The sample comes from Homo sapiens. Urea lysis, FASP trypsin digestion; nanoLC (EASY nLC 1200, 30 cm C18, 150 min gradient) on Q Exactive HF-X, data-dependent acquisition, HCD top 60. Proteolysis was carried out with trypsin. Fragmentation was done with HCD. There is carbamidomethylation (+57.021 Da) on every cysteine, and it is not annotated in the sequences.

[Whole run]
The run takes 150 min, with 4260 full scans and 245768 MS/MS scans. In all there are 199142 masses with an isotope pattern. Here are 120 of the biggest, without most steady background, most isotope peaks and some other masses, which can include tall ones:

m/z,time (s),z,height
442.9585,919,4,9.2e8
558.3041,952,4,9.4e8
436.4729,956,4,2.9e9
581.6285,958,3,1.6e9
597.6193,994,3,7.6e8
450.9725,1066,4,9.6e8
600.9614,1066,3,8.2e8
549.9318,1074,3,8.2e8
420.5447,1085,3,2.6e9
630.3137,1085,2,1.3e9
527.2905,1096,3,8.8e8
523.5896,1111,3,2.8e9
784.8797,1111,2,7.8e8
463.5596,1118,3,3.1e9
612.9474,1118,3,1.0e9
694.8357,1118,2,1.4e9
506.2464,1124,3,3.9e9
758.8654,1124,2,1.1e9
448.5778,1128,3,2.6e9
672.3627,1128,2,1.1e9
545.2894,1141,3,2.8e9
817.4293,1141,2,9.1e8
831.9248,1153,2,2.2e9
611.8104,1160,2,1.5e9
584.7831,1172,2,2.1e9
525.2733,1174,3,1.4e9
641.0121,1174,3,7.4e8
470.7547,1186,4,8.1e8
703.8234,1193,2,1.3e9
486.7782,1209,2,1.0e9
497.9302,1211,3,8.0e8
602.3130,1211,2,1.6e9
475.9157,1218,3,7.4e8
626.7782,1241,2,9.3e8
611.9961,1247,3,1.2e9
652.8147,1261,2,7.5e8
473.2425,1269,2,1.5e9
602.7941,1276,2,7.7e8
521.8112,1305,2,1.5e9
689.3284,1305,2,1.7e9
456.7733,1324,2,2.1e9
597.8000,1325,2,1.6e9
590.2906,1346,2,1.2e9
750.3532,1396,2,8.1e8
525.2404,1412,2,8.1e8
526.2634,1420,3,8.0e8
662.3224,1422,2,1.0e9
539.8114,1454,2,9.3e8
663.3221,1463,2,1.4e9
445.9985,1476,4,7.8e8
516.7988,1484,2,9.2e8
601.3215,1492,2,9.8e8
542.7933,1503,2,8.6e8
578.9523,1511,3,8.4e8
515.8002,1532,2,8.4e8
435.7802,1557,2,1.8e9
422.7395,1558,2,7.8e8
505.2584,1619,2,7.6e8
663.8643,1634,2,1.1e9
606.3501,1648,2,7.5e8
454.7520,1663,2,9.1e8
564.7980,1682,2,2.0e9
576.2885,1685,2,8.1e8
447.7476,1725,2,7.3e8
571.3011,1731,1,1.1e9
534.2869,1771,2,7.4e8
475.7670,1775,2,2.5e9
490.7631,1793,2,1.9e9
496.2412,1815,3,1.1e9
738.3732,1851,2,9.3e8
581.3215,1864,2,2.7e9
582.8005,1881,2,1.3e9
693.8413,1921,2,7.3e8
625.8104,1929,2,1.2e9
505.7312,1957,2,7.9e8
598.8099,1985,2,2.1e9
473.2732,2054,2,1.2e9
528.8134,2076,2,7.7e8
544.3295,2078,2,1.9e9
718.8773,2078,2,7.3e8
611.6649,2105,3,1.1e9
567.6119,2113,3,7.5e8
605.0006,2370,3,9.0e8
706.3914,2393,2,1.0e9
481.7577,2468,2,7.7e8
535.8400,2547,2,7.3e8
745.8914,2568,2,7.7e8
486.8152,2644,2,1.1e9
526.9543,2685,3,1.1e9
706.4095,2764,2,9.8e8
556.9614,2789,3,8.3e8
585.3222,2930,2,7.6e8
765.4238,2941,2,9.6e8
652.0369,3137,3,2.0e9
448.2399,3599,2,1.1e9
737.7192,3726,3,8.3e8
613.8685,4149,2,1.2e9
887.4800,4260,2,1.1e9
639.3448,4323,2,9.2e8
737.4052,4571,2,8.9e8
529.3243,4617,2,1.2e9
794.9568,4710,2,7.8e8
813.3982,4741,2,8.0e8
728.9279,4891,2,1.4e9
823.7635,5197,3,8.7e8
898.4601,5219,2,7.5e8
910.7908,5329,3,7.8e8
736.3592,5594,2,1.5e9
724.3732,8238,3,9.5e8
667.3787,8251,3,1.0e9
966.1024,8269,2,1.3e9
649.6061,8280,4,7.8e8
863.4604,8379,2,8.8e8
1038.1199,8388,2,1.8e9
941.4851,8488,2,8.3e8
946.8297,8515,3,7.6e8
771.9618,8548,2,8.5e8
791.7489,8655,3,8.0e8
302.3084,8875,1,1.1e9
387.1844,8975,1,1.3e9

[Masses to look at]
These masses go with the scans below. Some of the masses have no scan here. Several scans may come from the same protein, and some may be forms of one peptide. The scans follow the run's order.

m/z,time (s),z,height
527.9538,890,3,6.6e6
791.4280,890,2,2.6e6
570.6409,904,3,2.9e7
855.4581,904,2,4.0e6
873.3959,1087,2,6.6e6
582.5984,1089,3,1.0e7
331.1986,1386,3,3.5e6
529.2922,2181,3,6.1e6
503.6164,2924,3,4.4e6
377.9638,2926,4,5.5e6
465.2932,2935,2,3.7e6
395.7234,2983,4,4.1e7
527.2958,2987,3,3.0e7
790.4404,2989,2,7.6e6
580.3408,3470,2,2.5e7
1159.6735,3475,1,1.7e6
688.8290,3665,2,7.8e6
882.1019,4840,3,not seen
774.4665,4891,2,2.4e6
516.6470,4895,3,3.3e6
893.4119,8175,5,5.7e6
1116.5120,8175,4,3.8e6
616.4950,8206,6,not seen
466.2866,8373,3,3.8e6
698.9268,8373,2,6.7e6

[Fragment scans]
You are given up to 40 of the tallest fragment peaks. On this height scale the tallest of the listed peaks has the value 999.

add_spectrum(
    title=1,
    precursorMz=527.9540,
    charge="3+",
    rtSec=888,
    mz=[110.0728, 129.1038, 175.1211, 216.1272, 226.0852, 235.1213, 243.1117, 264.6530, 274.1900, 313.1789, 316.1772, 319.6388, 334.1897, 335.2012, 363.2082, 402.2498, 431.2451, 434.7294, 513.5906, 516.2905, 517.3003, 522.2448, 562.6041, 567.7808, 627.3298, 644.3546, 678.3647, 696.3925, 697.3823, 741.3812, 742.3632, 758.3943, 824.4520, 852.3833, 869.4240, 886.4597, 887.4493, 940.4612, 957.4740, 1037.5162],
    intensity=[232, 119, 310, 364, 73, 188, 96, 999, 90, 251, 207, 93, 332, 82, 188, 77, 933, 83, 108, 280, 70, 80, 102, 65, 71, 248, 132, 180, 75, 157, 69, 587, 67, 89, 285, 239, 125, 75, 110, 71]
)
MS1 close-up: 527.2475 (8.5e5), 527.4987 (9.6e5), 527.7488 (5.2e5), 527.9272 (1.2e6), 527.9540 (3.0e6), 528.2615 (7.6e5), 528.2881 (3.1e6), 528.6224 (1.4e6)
Proposed sequence: HPVPPPAQNQNQVR
Match probability: 99%
Source protein: Zyxin (ZYX, Q15942)
Labelled peaks: 175.1211 [y1], 274.1900 [y2], 402.2498 [y3], 516.2905 [y4], 644.3546 [y5], 758.3943 [y6], 886.4597 [y7], 235.1213 [b2], 334.1897 [b3], 431.2451 [b4], 216.1272 [b4²⁺], 264.6530 [b5²⁺], 313.1789 [b6²⁺], 696.3925 [b7], 824.4520 [b8], 627.3298 [y5-NH3], 741.3812 [y6-NH3], 869.4240 [y7-NH3], 940.4612 [y8-NH3], 1037.5162 [y9-NH3], 316.1772 [b3-H2O], 243.1117 [internal QN], 363.2082 [internal PPPA], 110.0728 [imm(H)]

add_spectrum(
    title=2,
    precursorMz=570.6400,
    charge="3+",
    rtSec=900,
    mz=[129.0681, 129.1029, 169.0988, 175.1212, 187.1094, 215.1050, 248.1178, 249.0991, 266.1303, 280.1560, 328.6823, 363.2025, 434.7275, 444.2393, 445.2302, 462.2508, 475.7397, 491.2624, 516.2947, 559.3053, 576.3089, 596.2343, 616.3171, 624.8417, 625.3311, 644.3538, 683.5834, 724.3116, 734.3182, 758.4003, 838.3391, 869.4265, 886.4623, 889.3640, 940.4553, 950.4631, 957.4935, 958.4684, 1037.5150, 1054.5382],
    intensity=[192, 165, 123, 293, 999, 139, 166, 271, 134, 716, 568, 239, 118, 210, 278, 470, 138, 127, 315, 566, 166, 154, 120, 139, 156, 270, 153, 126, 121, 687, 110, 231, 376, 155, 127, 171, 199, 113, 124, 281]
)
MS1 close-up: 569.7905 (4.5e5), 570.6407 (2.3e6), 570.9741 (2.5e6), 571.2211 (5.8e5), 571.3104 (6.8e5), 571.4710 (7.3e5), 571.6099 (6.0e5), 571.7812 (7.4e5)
Relative to scan 1, the neutral mass is about 128.06 Da heavier. The peaks in common include that scan's y1, y4, y5, y6 and y7. Moved by the same mass, divided by the ion's charge: that scan's b3 to 462.2508 (b4 here), b4 to 559.3053 (b5 here), b4²⁺ to 280.1560 (b5²⁺ here), b5²⁺ to 328.6823 (b6²⁺ here).
Proposed sequence: QHPVPPPAQNQNQVR
Match probability: 99%
Source protein: Zyxin (ZYX, Q15942)
Labelled peaks: 175.1212 [y1], 516.2947 [y4], 644.3538 [y5], 758.4003 [y6], 886.4623 [y7], 957.4935 [y8], 1054.5382 [y9], 576.3089 [y10²⁺], 266.1303 [b2], 462.2508 [b4], 559.3053 [b5], 280.1560 [b5²⁺], 328.6823 [b6²⁺], 869.4265 [y7-NH3], 1037.5150 [y9-NH3], 616.3171 [y11-NH3²⁺], 248.1178 [b2-H2O], 249.0991 [b2-NH3], 444.2393 [b4-H2O], 445.2302 [b4-NH3], 169.0988 [internal PA]

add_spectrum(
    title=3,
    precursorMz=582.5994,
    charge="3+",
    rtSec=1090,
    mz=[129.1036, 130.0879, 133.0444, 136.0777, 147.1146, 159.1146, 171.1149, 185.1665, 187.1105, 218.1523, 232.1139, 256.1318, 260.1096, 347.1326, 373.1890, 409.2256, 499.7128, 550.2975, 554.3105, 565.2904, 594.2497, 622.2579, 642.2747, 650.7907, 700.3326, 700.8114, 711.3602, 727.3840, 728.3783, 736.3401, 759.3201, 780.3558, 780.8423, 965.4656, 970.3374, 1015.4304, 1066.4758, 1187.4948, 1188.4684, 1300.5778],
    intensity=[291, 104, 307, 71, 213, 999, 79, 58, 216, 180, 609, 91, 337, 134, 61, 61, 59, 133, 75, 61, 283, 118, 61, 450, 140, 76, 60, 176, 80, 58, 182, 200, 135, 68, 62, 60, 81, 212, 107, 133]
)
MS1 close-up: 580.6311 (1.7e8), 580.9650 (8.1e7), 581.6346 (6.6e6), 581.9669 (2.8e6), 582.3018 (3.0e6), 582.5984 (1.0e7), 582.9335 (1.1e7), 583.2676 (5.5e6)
Proposed sequence: SVCVLGDQQHCDEAK
Match probability: 99%
Source protein: Large ribosomal subunit protein uL1 (RPL10A, P62906)
Labelled peaks: 147.1146 [y1], 218.1523 [y2], 622.2579 [y5], 759.3201 [y6], 1015.4304 [y8], 1187.4948 [y10], 594.2497 [y10²⁺], 1300.5778 [y11], 650.7907 [y11²⁺], 700.3326 [y12²⁺], 187.1105 [b2], 129.1036 [y1-H2O], 130.0879 [y1-NH3], 499.7128 [y8-NH3²⁺], 642.2747 [y11-NH3²⁺], 159.1146 [a2], 171.1149 [internal LG], 232.1139 [internal VC-CO], 260.1096 [internal VC], 133.0444 [imm(C(cam))]

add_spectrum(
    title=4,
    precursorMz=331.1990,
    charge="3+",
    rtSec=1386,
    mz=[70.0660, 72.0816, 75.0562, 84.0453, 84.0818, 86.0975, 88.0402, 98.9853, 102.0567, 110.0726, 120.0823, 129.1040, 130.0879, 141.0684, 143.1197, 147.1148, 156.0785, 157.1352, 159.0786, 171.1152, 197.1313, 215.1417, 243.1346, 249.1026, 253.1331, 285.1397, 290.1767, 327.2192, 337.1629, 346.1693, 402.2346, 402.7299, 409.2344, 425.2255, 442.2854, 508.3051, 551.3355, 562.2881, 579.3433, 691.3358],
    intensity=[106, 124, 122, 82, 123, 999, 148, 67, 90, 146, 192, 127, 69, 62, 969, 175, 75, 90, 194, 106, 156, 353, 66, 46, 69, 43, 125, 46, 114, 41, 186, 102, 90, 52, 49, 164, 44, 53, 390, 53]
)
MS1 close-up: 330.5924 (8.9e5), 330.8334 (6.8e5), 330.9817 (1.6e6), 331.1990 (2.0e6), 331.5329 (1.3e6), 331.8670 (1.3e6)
Proposed sequence: GIELAVRPH
Match probability: 99%
Source protein: Zinc phosphodiesterase ELAC protein 2 (ELAC2, Q9BQ52)
Labelled peaks: 156.0785 [y1], 253.1331 [y2], 409.2344 [y3], 508.3051 [y4], 579.3433 [y5], 290.1767 [y5²⁺], 171.1152 [b2], 402.2346 [y7-H2O²⁺], 402.7299 [y7-NH3²⁺], 143.1197 [a2], 215.1417 [internal IE-CO], 243.1346 [internal IE], 327.2192 [internal AVR], 70.0660 [imm(P)], 72.0816 [imm(V)], 84.0453 [imm(E-H2O)], 86.0975 [imm(L/I)], 102.0567 [imm(E)], 110.0726 [imm(H)]

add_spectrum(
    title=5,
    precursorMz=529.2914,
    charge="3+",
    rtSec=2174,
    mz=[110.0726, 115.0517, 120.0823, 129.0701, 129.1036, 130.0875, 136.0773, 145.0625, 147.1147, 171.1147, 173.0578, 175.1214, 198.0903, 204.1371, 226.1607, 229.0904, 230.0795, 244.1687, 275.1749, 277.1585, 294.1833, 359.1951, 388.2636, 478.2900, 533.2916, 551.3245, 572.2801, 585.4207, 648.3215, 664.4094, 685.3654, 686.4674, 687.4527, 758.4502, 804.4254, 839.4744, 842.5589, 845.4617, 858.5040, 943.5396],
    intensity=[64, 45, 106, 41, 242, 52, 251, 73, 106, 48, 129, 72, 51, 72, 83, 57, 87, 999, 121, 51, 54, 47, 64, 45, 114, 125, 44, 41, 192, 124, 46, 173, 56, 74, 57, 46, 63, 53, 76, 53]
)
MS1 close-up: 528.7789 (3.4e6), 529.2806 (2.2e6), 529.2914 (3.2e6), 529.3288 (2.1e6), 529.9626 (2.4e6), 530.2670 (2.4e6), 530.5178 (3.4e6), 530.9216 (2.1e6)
Proposed sequence: LKEPSGVAGVDGMLGR
Match probability: 70%
Competing matches: something unlisted (prob. 30%)
Source protein: ATP-dependent RNA helicase DDX54 (DDX54, Q8TDD1), if the peptide is right
Labelled peaks: 175.1214 [y1], 533.2916 [y5], 648.3215 [y6], 839.4744 [b9]

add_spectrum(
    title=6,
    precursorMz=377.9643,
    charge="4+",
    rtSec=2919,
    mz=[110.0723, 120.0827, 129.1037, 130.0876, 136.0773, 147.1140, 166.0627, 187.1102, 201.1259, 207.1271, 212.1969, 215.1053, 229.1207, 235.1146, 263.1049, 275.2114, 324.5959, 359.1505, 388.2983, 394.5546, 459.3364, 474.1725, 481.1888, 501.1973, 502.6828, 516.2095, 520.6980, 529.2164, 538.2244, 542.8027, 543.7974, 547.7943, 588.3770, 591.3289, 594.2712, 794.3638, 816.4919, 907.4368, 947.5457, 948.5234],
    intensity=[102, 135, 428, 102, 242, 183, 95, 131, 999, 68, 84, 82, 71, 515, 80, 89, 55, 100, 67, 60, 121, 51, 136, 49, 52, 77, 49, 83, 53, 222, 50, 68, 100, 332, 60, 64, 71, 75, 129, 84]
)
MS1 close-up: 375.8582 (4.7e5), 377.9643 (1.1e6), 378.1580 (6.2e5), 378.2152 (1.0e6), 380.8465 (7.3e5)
Proposed sequence: VDIPHMDIEALKK
Match probability: 99%
Source protein: Large ribosomal subunit protein uL1 (RPL10A, P62906)
Labelled peaks: 147.1140 [y1], 275.2114 [y2], 388.2983 [y3], 459.3364 [y4], 588.3770 [y5], 816.4919 [y7], 947.5457 [y8], 542.8027 [y9²⁺], 591.3289 [y10²⁺], 394.5546 [y10³⁺], 215.1053 [b2], 129.1037 [y1-H2O], 130.0876 [y1-NH3], 187.1102 [a2], 481.1888 [internal PHMD], 110.0723 [imm(H)]

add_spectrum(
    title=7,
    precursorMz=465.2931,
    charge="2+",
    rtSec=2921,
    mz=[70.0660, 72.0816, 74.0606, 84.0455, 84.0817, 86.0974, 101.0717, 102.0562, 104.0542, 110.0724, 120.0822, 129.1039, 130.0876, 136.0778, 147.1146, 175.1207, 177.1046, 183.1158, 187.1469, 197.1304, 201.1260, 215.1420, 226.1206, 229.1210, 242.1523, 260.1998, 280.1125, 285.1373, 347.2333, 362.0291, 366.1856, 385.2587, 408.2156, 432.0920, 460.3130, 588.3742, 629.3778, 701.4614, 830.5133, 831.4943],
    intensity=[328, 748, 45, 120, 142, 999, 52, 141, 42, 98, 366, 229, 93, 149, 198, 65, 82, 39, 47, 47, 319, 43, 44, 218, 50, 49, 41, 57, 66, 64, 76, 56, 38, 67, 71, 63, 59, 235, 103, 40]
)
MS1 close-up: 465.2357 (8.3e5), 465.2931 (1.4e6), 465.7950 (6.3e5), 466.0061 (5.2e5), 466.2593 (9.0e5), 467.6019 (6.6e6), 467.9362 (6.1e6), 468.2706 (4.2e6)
Proposed sequence: VELQISLK
Match probability: 99%
Source protein: Large ribosomal subunit protein uL1 (RPL10A, P62906)
Labelled peaks: 147.1146 [y1], 260.1998 [y2], 347.2333 [y3], 460.3130 [y4], 588.3742 [y5], 701.4614 [y6], 830.5133 [y7], 229.1210 [b2], 129.1039 [y1-H2O], 130.0876 [y1-NH3], 201.1260 [a2], 242.1523 [internal LQ], 72.0816 [imm(V)], 84.0455 [imm(E-H2O)], 84.0817 [imm(K-NH3)], 86.0974 [imm(L/I)], 101.0717 [imm(Q)], 102.0562 [imm(E)]

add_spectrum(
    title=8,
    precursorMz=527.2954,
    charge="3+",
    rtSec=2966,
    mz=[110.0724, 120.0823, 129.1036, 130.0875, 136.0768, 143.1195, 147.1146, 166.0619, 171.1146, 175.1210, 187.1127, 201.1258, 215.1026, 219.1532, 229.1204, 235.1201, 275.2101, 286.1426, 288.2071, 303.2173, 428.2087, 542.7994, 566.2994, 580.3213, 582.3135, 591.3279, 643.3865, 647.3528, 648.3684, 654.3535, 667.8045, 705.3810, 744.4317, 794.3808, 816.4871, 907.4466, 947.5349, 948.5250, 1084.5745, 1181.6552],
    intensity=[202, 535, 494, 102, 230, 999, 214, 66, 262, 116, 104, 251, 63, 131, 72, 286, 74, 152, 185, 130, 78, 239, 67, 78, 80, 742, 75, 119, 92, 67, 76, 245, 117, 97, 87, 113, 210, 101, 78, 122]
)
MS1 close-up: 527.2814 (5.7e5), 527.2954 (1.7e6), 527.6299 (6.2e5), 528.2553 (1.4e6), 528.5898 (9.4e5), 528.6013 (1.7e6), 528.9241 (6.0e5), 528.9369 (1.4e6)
Relative to scan 6, this peptide measures about 71.04 Da heavier. Recurring here: that scan's y1, y2, y7, y8, y9²⁺ and y10²⁺. Moved by the same mass: scan 6's b2 to 286.1426 (b3 here).
Proposed sequence: AVDIPHMDIEALKK
Match probability: 99%
Source protein: Large ribosomal subunit protein uL1 (RPL10A, P62906)
Labelled peaks: 147.1146 [y1], 275.2101 [y2], 816.4871 [y7], 947.5349 [y8], 1084.5745 [y9], 542.7994 [y9²⁺], 1181.6552 [y10], 591.3279 [y10²⁺], 705.3810 [y12²⁺], 171.1146 [b2], 286.1426 [b3], 129.1036 [y1-H2O], 130.0875 [y1-NH3], 582.3135 [y10-H2O²⁺], 143.1195 [a2], 201.1258 [internal DI-CO], 215.1026 [internal VD], 229.1204 [internal DI], 235.1201 [internal PH], 110.0724 [imm(H)]

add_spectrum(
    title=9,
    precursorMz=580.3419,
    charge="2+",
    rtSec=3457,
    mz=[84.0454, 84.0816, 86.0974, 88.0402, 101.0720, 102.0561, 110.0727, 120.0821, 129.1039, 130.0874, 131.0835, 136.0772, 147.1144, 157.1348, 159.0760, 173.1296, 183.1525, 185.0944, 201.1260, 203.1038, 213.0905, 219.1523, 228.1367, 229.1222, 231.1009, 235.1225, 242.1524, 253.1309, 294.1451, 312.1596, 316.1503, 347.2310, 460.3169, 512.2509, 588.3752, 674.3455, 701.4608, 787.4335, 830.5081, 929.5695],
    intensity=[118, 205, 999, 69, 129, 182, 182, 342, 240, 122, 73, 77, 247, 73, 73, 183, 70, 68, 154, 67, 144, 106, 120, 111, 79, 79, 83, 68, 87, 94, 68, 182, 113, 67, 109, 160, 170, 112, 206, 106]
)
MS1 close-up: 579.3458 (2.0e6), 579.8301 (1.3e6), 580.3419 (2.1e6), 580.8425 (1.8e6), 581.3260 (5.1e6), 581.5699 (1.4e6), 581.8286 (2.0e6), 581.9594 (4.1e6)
Against scan 7, this peptide measures about 230.10 Da heavier. The peaks in common include scan 7's y1, y3, y4, y5, y6 and y7.
Proposed sequence: ETVELQISLK
Match probability: 99%
Source protein: Large ribosomal subunit protein uL1 (RPL10A, P62906)
Labelled peaks: 147.1144 [y1], 347.2310 [y3], 460.3169 [y4], 588.3752 [y5], 701.4608 [y6], 830.5081 [y7], 929.5695 [y8], 231.1009 [b2], 129.1039 [y1-H2O], 130.0874 [y1-NH3], 213.0905 [b2-H2O], 312.1596 [b3-H2O], 102.0561 [a1], 203.1038 [a2], 173.1296 [internal TV-CO], 201.1260 [internal TV], 229.1222 [internal VE], 242.1524 [internal LQ], 84.0454 [imm(E-H2O)], 84.0816 [imm(K-NH3)], 86.0974 [imm(L/I)], 101.0720 [imm(Q)]

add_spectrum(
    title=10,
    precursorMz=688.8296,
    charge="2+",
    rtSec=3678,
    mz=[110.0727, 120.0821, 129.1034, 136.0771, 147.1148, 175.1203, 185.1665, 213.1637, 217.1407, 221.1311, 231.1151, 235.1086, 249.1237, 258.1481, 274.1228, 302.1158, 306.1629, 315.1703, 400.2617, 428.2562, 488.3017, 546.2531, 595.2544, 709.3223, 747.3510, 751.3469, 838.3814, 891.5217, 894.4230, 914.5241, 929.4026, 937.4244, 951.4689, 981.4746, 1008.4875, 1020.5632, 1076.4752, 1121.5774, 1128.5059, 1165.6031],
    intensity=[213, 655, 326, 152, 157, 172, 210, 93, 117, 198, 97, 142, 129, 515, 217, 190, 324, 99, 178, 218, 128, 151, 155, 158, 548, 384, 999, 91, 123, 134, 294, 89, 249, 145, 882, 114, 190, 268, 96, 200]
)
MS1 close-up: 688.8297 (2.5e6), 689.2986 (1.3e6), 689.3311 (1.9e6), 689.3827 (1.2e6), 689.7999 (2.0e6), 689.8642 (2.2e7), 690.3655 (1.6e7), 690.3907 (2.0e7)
Proposed sequence: FTFSFPCQQSK
Match probability: 80%
Competing matches: something unlisted (prob. 20%)
Source protein: Hexokinase-1 (HK1, P19367), if the peptide is right
Labelled peaks: 147.1148 [y1], 747.3510 [y6], 894.4230 [y7], 1128.5059 [y9], 249.1237 [b2], 129.1034 [y1-H2O], 231.1151 [b2-H2O], 709.3223 [b6-H2O], 221.1311 [a2], 120.0821 [imm(F)]

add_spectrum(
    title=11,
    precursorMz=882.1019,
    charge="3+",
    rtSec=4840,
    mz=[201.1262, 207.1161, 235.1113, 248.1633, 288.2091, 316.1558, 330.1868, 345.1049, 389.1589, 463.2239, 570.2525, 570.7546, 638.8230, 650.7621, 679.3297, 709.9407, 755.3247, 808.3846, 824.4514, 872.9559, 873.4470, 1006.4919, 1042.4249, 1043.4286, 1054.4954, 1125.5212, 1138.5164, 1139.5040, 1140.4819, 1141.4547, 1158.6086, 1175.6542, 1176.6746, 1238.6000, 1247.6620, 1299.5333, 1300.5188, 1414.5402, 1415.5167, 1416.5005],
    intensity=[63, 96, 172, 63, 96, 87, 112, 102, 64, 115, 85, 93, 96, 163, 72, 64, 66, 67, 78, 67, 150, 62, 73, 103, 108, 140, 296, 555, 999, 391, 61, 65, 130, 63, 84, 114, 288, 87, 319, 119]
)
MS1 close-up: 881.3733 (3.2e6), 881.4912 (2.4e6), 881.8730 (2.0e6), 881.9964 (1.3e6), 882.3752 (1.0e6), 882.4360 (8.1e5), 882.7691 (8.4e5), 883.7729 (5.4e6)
Proposed sequence: none found

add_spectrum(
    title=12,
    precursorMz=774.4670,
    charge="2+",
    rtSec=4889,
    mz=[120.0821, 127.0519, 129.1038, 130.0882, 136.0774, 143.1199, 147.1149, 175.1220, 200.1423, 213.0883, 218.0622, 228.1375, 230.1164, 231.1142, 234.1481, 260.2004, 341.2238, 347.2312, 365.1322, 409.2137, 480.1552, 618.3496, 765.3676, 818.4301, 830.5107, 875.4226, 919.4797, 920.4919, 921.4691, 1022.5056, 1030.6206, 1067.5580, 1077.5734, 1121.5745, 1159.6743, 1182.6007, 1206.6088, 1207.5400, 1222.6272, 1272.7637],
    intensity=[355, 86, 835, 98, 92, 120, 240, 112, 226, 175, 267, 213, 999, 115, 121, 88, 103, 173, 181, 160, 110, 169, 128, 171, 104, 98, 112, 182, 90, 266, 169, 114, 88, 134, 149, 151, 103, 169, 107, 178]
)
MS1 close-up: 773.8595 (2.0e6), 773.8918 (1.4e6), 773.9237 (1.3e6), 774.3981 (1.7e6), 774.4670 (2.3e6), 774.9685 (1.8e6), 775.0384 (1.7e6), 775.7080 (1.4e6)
Relative to scan 9, this peptide measures about 388.25 Da heavier. The peaks in common include scan 9's y1, y3 and y7.
Proposed sequence: KFLETVELQISLK
Match probability: 99%
Source protein: Large ribosomal subunit protein uL1 (RPL10A, P62906)
Labelled peaks: 147.1149 [y1], 260.2004 [y2], 347.2312 [y3], 830.5107 [y7], 1030.6206 [y9], 1159.6743 [y10], 1272.7637 [y11], 129.1038 [y1-H2O], 130.0882 [y1-NH3], 120.0821 [imm(F)]

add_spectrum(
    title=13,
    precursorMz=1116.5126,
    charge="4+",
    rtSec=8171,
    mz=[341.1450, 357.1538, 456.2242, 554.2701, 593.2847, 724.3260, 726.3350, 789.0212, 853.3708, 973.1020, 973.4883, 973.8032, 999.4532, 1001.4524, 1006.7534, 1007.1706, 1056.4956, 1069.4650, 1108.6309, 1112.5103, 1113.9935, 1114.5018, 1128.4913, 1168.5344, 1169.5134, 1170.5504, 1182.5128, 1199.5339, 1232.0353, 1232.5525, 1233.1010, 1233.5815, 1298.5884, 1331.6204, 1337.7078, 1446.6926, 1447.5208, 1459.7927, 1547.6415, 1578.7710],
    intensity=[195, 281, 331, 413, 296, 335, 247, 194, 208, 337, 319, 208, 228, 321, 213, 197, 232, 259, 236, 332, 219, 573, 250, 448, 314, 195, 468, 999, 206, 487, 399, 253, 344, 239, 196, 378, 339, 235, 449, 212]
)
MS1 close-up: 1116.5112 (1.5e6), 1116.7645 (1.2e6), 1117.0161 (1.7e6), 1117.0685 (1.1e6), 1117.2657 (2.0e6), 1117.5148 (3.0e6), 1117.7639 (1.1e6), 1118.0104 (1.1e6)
Proposed sequence: NQNVHMESEVYDTPENIVHGSGSQLFDHVAECLGDFMEK
Match probability: 90%
Source protein: Hexokinase-1 (HK1, P19367)
Labelled peaks: 554.2701 [y4], 999.4532 [y8], 1128.4913 [y9], 1199.5339 [y10], 1298.5884 [y11], 1113.9935 [y20²⁺], 1182.5128 [y21²⁺], 357.1538 [b3], 456.2242 [b4], 593.2847 [b5], 724.3260 [b6], 853.3708 [b7], 1069.4650 [b9], 1168.5344 [b10], 1547.6415 [b13], 1112.5103 [b30³⁺], 1114.5018 [y20²⁺ isotope]

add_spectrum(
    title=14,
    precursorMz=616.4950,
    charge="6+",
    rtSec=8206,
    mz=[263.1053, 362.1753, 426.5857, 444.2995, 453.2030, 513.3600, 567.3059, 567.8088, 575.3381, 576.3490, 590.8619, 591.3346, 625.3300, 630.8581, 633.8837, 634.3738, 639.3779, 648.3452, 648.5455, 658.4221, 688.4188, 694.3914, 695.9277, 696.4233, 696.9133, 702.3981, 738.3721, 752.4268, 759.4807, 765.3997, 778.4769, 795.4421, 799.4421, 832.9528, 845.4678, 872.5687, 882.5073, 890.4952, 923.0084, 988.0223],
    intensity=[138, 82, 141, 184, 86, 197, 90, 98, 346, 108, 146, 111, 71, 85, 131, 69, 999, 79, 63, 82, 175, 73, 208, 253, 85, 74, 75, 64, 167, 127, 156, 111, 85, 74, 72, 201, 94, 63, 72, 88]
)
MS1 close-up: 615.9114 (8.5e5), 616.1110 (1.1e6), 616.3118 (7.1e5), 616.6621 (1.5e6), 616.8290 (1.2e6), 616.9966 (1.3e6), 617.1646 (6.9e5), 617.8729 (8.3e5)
Proposed sequence: NETLDATHLAEFHQIEGVVADHGLTLGHLMGVLR
Match probability: 60%
Competing matches: something unlisted (prob. 40%)
Source protein: Phenylalanine--tRNA ligase alpha subunit (FARSA, Q9Y285), if the peptide is right
Labelled peaks: 444.2995 [y4], 575.3381 [y5], 688.4188 [y6], 882.5073 [y8], 633.8837 [y12²⁺], 702.3981 [y13²⁺], 795.4421 [y15²⁺], 923.0084 [y18²⁺]

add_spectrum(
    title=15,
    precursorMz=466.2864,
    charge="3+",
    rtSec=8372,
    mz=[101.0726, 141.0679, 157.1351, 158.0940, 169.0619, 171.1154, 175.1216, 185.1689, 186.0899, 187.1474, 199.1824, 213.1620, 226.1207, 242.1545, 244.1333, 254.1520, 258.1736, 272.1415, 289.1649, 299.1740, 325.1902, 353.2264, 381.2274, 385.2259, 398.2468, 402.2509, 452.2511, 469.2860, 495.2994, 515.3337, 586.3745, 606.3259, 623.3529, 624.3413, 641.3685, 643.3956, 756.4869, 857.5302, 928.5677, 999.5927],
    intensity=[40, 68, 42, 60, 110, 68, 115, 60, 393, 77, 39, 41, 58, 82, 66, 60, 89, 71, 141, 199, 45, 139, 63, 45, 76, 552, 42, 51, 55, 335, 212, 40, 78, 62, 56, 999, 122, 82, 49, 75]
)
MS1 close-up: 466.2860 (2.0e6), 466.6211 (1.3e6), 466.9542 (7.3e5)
Proposed sequence: ANLVAATLGAILNR
Match probability: 99%
Source protein: Hexokinase-1 (HK1, P19367)
Labelled peaks: 175.1216 [y1], 289.1649 [y2], 402.2509 [y3], 515.3337 [y4], 258.1736 [y4²⁺], 586.3745 [y5], 643.3956 [y6], 756.4869 [y7], 857.5302 [y8], 928.5677 [y9], 999.5927 [y10], 186.0899 [b2], 299.1740 [b3], 398.2468 [b4], 469.2860 [b5], 641.3685 [b7], 272.1415 [y2-NH3], 385.2259 [y3-NH3], 169.0619 [b2-NH3], 452.2511 [b5-NH3], 623.3529 [b7-H2O], 624.3413 [b7-NH3], 158.0940 [a2], 171.1154 [internal VA], 185.1689 [internal LV-CO], 213.1620 [internal LV], 226.1207 [internal AAT-H2O], 242.1545 [internal VAA], 244.1333 [internal AAT]

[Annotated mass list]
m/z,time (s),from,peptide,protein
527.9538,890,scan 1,HPVPPPAQNQNQVR,ZYX
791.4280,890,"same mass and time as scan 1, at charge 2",HPVPPPAQNQNQVR,ZYX
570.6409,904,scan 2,QHPVPPPAQNQNQVR,ZYX
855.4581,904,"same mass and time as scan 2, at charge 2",QHPVPPPAQNQNQVR,ZYX
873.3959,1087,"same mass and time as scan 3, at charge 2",SVCVLGDQQHCDEAK,RPL10A
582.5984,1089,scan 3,SVCVLGDQQHCDEAK,RPL10A
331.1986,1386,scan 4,GIELAVRPH,ELAC2
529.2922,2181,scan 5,LKEPSGVAGVDGMLGR (uncertain),"DDX54, if the peptide is right"
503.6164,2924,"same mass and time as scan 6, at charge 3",VDIPHMDIEALKK,RPL10A
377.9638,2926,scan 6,VDIPHMDIEALKK,RPL10A
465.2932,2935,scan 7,VELQISLK,RPL10A
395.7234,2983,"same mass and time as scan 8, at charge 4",AVDIPHMDIEALKK,RPL10A
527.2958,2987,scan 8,AVDIPHMDIEALKK,RPL10A
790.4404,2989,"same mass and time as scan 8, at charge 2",AVDIPHMDIEALKK,RPL10A
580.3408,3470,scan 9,ETVELQISLK,RPL10A
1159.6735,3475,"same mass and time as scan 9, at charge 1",ETVELQISLK,RPL10A
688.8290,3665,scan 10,FTFSFPCQQSK (uncertain),"HK1, if the peptide is right"
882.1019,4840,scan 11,unknown,-
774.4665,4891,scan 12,KFLETVELQISLK,RPL10A
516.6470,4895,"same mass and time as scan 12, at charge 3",KFLETVELQISLK,RPL10A
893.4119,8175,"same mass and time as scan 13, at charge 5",NQNVHMESEVYDTPENIVHGSGSQLFDHVAECLGDFMEK,HK1
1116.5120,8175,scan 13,NQNVHMESEVYDTPENIVHGSGSQLFDHVAECLGDFMEK,HK1
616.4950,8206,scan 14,NETLDATHLAEFHQIEGVVADHGLTLGHLMGVLR (uncertain),"FARSA, if the peptide is right"
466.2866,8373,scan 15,ANLVAATLGAILNR,HK1
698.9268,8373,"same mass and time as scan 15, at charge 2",ANLVAATLGAILNR,HK1

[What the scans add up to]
- Scans 1 and 2: 2 peptides of Zyxin (ZYX, Q15942). These scans cover residues 329-343 of its 572 residues.
- Scans 3, 6, 7, 8, 9 and 12: 6 peptides of Large ribosomal subunit protein uL1 (RPL10A, P62906). These scans cover residues 27-39 and 64-92 of its 217 residues.
- Scans 13 and 15: 2 peptides of Hexokinase-1 (HK1, P19367). These scans cover residues 102-140 and 383-396 of its 917 residues. Scan 10 may belong here too.